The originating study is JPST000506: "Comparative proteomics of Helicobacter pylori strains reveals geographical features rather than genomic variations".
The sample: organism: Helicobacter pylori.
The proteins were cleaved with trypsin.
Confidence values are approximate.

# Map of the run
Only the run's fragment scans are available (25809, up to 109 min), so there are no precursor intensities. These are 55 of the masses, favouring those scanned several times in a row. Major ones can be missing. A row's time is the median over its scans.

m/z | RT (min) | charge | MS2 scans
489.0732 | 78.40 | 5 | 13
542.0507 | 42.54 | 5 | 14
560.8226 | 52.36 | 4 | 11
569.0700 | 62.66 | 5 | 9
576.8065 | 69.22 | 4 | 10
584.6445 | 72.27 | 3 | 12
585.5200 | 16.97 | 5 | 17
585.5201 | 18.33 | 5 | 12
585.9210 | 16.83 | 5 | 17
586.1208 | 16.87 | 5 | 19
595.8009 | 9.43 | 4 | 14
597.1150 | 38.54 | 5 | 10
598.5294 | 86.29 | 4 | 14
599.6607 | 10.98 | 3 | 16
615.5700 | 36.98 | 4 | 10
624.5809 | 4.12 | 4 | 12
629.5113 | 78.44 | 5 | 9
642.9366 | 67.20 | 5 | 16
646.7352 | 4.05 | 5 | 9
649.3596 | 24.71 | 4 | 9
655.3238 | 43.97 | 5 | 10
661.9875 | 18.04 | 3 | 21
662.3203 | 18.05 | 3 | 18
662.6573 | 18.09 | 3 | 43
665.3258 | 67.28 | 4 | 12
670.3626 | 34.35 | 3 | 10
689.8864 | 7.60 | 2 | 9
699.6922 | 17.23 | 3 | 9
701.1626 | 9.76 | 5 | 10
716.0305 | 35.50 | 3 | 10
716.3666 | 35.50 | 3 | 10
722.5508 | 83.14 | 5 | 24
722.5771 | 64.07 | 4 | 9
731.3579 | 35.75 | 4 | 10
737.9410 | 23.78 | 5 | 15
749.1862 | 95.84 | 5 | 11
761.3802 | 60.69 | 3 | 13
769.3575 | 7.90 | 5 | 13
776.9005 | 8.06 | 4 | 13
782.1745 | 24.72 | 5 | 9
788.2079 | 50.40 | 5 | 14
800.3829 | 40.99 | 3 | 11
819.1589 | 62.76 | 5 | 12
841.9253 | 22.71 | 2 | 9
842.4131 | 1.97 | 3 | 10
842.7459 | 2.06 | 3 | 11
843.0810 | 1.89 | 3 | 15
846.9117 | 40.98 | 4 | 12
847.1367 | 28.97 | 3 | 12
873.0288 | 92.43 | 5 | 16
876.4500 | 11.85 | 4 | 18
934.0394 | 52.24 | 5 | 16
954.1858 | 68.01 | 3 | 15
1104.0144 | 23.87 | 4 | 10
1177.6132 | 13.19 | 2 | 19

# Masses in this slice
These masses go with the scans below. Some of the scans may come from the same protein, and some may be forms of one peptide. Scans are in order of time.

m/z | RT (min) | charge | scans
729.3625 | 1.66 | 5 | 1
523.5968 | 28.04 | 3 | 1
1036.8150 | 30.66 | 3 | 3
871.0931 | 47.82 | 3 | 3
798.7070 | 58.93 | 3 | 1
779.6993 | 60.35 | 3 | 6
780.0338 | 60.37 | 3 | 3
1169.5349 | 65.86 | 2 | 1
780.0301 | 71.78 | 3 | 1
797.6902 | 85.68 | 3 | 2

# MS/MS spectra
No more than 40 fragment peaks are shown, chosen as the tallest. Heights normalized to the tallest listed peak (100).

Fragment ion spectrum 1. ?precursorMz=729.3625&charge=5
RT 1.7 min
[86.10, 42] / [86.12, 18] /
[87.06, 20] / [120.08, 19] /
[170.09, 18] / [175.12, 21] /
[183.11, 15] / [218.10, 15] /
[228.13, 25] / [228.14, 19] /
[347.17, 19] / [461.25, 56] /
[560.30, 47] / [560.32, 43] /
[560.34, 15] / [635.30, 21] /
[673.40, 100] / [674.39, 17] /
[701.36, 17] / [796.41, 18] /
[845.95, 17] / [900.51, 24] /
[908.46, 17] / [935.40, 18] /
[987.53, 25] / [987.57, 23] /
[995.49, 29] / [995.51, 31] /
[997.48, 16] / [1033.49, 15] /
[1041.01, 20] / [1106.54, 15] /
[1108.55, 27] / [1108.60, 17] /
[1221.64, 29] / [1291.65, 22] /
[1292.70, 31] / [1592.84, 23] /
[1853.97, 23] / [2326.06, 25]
Leading candidate: NMPQNSHAIGNIIGGFM(ox)QANYNLLKNLIVGAGTR [tentative, 40%]; else NM(ox)PQNSHAIGNIIGGFMQANYNLLKNLIVGAGTR [speculative, 20%]
Peak identities, taking the likeliest candidate:
120.08: imm. F
175.12: y1
461.25: y5
560.32: y6
635.30: int. PQNSHA
673.40: y7
900.51: y9
987.53: y18-H2O++

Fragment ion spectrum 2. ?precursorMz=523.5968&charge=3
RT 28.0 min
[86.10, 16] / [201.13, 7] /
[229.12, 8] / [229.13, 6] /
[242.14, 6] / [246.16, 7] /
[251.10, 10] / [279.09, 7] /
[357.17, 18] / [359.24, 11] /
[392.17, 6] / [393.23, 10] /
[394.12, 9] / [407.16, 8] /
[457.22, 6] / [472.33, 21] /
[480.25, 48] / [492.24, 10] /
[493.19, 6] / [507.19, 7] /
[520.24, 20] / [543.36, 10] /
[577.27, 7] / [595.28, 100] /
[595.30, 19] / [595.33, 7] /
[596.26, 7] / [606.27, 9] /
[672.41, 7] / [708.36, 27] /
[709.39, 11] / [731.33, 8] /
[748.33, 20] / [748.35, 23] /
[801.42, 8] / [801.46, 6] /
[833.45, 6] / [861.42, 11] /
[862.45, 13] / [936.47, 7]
Leading candidate: LQDYIDLLDSFAR [firm, 99%]
Peak identities:
229.12: int. ID
229.13: y2-NH3
242.14: b2
246.16: y2
279.09: int. DY
357.17: b3
393.23: y3
480.25: y4
492.24: a4
520.24: b4
577.27: y5-H2O
595.28: y5
708.36: y6
731.33: b6-NH3
748.35: b6
861.42: b7
936.47: y8

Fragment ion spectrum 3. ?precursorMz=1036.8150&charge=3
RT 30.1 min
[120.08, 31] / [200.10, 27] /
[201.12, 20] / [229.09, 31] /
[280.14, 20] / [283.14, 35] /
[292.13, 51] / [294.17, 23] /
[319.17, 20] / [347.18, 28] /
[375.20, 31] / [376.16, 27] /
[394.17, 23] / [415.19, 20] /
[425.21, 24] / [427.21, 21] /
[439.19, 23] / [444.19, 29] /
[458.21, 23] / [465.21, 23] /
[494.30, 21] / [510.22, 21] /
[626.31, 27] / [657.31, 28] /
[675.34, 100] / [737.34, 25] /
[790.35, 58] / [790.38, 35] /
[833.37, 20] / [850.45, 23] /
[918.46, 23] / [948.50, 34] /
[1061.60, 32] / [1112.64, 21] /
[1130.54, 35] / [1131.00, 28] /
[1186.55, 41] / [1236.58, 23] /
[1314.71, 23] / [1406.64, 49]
Leading candidate: GAAFYQVINNFINSYGQDTSKN(deam)GGGNATAK [good, 85%]
Peak identities:
120.08: imm. F
200.10: b3
229.09: int. GGN
347.18: b4
675.34: y8
790.38: y9
850.45: b8
918.46: y10
1186.55: y23++
1406.64: y15

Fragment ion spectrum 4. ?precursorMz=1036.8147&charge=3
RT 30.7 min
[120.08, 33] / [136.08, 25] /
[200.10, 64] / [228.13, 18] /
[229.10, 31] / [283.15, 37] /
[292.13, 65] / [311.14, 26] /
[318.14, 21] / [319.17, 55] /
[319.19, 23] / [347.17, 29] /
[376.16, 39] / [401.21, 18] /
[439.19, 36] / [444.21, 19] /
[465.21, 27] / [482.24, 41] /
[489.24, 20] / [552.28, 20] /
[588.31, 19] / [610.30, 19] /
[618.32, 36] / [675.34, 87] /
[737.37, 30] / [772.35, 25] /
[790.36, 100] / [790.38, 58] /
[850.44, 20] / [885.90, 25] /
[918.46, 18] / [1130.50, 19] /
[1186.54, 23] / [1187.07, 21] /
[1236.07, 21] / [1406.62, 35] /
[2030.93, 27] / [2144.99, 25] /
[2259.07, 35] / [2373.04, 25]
The same precursor as scan 3. Recurring here: scan 3's b3, b4, b8, y8, y9, y10 and y23++.
Leading candidate: GAAFYQVINNFINSYGQDTSKN(deam)GGGNATAK [good, 90%]
Peak identities:
120.08: imm. F
136.08: imm. Y
200.10: b3
283.15: int. FY-CO
292.13: int. YQ
311.14: int. FY
319.19: y3
347.17: b4
376.16: int. NNF
489.24: int. INNF
618.32: y7
675.34: y8
737.37: b7
772.35: y9-H2O
790.38: y9
850.44: b8
885.90: y18++
918.46: y10
1186.54: y23++
1236.07: y24++
2030.93: y20
2144.99: y21
2259.07: y22

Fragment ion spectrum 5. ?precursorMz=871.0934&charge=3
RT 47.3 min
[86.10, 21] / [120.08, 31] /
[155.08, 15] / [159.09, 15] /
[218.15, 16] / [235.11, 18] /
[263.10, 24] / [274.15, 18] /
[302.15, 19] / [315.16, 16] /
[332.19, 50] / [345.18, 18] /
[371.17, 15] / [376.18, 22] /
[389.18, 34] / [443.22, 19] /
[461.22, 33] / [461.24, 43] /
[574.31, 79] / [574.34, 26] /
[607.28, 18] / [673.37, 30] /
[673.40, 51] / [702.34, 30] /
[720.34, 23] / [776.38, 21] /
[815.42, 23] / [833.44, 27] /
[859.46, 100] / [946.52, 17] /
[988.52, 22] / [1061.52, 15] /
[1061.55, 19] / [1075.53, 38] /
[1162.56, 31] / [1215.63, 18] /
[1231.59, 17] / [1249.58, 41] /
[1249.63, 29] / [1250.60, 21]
Leading candidate: LSSGIDFIIDPGFSSSEWVLENAK [firm, 99%]
Peak identities:
120.08: imm. F
159.09: imm. W
218.15: y2
235.11: int. FS
263.10: int. DF
315.16: y3-NH3
332.19: y3
345.18: b4
389.18: int. PGFS
443.22: y4-H2O
461.24: y4
574.31: y5
673.40: y6
702.34: b7-H2O
720.34: b7
815.42: b8-H2O
833.44: b8
859.46: y7
946.52: b9
988.52: y8
1061.55: b10
1075.53: y9
1162.56: y10
1215.63: b12
1231.59: y11-H2O
1249.58: y11

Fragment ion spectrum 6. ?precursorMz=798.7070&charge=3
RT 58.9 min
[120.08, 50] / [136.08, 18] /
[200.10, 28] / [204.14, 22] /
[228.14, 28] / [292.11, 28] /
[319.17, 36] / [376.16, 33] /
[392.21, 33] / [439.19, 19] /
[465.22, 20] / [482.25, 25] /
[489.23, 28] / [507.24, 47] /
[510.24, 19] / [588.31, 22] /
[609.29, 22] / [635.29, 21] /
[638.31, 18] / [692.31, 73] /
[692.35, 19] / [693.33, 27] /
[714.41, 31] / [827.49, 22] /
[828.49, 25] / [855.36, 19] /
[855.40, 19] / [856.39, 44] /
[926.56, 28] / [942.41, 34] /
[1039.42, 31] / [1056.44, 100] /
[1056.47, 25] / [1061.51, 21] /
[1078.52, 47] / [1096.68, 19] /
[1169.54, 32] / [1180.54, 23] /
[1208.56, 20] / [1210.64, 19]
Leading candidate: GAAFYQVINNFINSYGQDTSK(cam) [speculative, 25%]; else GAAFYQVINNFINSYGQD(cam)TSK [speculative, 5%]
Peak identities, taking the likeliest candidate:
120.08: imm. F
136.08: imm. Y
200.10: b3
376.16: int. NNF
392.21: y3
489.23: y4-H2O
507.24: y4
510.24: b5
635.29: y5
692.31: y6
942.41: y8
1039.42: y9-NH3
1056.47: y9
1061.51: b10-NH3
1078.52: b10
1169.54: y10
1208.56: b11-NH3

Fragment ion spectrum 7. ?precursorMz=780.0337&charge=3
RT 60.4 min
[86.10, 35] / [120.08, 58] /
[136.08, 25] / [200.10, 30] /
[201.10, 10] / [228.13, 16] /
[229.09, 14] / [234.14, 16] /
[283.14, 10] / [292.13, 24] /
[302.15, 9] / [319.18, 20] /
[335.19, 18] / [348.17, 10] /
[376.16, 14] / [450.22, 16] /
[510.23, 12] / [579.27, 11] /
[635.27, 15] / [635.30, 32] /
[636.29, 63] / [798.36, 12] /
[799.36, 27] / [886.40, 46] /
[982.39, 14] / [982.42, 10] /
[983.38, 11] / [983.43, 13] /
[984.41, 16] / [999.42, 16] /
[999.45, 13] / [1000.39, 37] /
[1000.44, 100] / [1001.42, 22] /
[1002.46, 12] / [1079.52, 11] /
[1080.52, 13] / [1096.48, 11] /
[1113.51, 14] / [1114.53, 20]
Leading candidate: GAAFYQVINNFINSYGQDTSK at M+1 [tentative, 60%]; else GAAFYQVINN(deam)FINSYGQDTSK [speculative, 15%]; else GAAFYQVIN(deam)NFINSYGQDTSK [speculative, 10%]
Peak identities, taking the likeliest candidate:
120.08: imm. F
136.08: imm. Y
200.10: b3
234.14: y2
335.19: y3
376.16: int. NNF
450.22: y4
510.23: b5
635.30: y6
798.36: y7
799.36: y7 isotope
982.42: y9-NH3
999.45: y9

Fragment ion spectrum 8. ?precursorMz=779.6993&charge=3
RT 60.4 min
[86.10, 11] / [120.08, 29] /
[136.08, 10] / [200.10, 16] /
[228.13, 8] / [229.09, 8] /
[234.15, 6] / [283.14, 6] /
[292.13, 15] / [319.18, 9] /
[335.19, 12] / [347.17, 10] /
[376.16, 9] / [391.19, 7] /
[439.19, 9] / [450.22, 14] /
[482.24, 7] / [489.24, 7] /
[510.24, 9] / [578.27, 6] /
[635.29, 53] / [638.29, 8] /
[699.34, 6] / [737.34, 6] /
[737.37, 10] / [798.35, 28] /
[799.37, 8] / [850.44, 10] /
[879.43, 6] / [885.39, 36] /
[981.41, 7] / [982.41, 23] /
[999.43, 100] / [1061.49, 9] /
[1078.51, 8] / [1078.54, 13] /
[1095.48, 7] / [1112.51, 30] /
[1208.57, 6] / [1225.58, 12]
Compared with scan 4, this peptide measures about 771.35 Da lighter. The peaks in common include that scan's b3, b4, b7 and b8.
Leading candidate: GAAFYQVINNFINSYGQDTSK [firm, 99%]
Peak identities:
120.08: imm. F
136.08: imm. Y
200.10: b3
228.13: int. QV
229.09: int. NN
234.15: y2
292.13: int. YQ
319.18: a4
335.19: y3
347.17: b4
376.16: int. NNF
391.19: int. YQV
439.19: int. FYQ
450.22: y4
482.24: a5
489.24: int. INNF
510.24: b5
578.27: y5
635.29: y6
638.29: b6
737.37: b7
798.35: y7
850.44: b8
885.39: y8
981.41: y9-H2O
982.41: y9-NH3
999.43: y9
1061.49: b10-NH3
1078.54: b10
1095.48: y10-NH3
1112.51: y10
1208.57: b11-NH3
1225.58: b11

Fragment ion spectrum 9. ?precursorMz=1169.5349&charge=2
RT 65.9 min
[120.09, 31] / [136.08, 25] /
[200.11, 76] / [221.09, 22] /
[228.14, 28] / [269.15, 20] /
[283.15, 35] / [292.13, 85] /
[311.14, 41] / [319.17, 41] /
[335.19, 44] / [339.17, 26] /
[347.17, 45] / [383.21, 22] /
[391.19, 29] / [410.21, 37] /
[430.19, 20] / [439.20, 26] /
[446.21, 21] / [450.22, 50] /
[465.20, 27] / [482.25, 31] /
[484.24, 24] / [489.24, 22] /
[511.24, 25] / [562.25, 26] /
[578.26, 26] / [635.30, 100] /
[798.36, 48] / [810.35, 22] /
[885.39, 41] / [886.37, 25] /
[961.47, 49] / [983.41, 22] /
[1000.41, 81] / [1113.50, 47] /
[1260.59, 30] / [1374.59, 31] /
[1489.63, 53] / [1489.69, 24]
Against scan 8, this peptide measures about 0.98 Da heavier. Recurring here: that scan's b3, b4, y3, y4, y6, y7 and y8. Moved by the same mass: scan 8's y9 to 1000.41, y10 to 1113.50.
Leading candidate: GAAFYQVINNFIN(deam)SYGQDTSK [good, 95%]
Peak identities:
200.11: b3
319.17: a4
335.19: y3
347.17: b4
450.22: y4
489.24: int. INNF
635.30: y6
798.36: y7
885.39: y8
983.41: y9-NH3
1000.41: y9
1113.50: y10
1260.59: y11

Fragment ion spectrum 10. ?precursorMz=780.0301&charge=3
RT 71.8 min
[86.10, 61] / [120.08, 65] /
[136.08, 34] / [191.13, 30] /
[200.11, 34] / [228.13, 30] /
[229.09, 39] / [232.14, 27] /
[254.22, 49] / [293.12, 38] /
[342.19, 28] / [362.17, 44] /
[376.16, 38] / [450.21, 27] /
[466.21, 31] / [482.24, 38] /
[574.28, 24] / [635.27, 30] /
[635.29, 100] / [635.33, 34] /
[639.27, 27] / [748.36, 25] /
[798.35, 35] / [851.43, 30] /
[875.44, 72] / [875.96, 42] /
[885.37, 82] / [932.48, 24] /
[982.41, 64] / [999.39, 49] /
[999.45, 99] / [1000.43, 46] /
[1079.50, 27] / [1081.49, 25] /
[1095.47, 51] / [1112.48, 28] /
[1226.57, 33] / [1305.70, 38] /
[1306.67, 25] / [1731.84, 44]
Same neutral mass as scan 9, in a different charge state, but 6 min later. A modification may sit on another residue here, which would move the fragments between the two sites. Shared peaks include that scan's y4, y6, y7 and y8.
Leading candidate: GAAFYQ(deam)VINNFINSYGQDTSK [fair, 80%]
Peak identities:
136.08: imm. Y
450.21: y4
635.29: y6
639.27: b6
798.35: y7
851.43: b8
885.37: y8
982.41: y9-NH3
1079.50: b10
1095.47: y10-NH3
1226.57: b11

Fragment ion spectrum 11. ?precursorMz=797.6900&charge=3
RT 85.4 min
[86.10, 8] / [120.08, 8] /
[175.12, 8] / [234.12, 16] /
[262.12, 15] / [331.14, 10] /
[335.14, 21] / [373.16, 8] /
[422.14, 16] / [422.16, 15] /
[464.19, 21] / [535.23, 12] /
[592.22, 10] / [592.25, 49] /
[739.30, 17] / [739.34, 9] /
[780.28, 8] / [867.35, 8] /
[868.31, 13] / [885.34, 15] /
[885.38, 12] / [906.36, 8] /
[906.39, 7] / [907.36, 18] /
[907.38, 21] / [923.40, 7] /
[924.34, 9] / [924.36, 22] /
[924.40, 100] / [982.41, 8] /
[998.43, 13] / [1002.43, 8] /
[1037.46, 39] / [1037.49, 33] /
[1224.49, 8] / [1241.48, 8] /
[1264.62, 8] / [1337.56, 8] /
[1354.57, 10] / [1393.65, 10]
Leading candidate: NFC(cam)YTQALENLLQGFGAEC(cam)R [firm, 99%]
Peak identities:
120.08: imm. F
175.12: y1
234.12: a2
262.12: b2
335.14: y2
464.19: y3
535.23: y4
592.25: y5
867.35: b7-H2O
885.34: b7
906.39: y8-H2O
907.38: y8-NH3
924.40: y8
998.43: b8
1037.49: y9
1224.49: b10-NH3
1264.62: y11
1337.56: b11-NH3
1393.65: y12

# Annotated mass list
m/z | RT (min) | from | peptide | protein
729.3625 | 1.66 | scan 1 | NMPQNSHAIGNIIGGFM(ox)QANYNLLKNLIVGAGTR (only a guess) | Heme transporter BhuA (A0AAD1DAA1), if the peptide is right
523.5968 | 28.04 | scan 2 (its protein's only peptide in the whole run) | LQDYIDLLDSFAR | Flagellar hook-associated protein 1 (A0AAE5NZC0) (rests on one peptide)
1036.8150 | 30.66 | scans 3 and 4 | GAAFYQVINNFINSYGQDTSKN(deam)GGGNATAK | Heme transporter BhuA (A0AAD1DAA1)
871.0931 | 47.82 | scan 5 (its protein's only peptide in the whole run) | LSSGIDFIIDPGFSSSEWVLENAK | Metallo-hydrolase (A0AAD1DAY1) (rests on one peptide)
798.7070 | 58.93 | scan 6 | GAAFYQVINNFINSYGQDTSK(cam) (only a guess) | Heme transporter BhuA (A0AAD1DAA1), if the peptide is right
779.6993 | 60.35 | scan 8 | GAAFYQVINNFINSYGQDTSK | Heme transporter BhuA (A0AAD1DAA1)
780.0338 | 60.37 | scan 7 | GAAFYQVINNFINSYGQDTSK at M+1 (modification uncertain) | Heme transporter BhuA (A0AAD1DAA1)
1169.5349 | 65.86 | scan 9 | GAAFYQVINNFIN(deam)SYGQDTSK | Heme transporter BhuA (A0AAD1DAA1)
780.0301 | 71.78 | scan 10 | GAAFYQ(deam)VINNFINSYGQDTSK (uncertain) | Heme transporter BhuA (A0AAD1DAA1), if the peptide is right
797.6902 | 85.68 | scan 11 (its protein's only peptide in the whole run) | NFC(cam)YTQALENLLQGFGAEC(cam)R | Type IIS restriction enzyme R protein (MBOIIR) (A0A6F8EMR2) (rests on one peptide)

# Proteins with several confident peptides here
- Scans 3, 4, 7, 8 and 9: 2 peptides of Heme transporter BhuA (bhuA_1, A0AAD1DAA1). These scans cover residues 654-683 of its 863 residues. Scans 1, 6 and 10 may belong here too.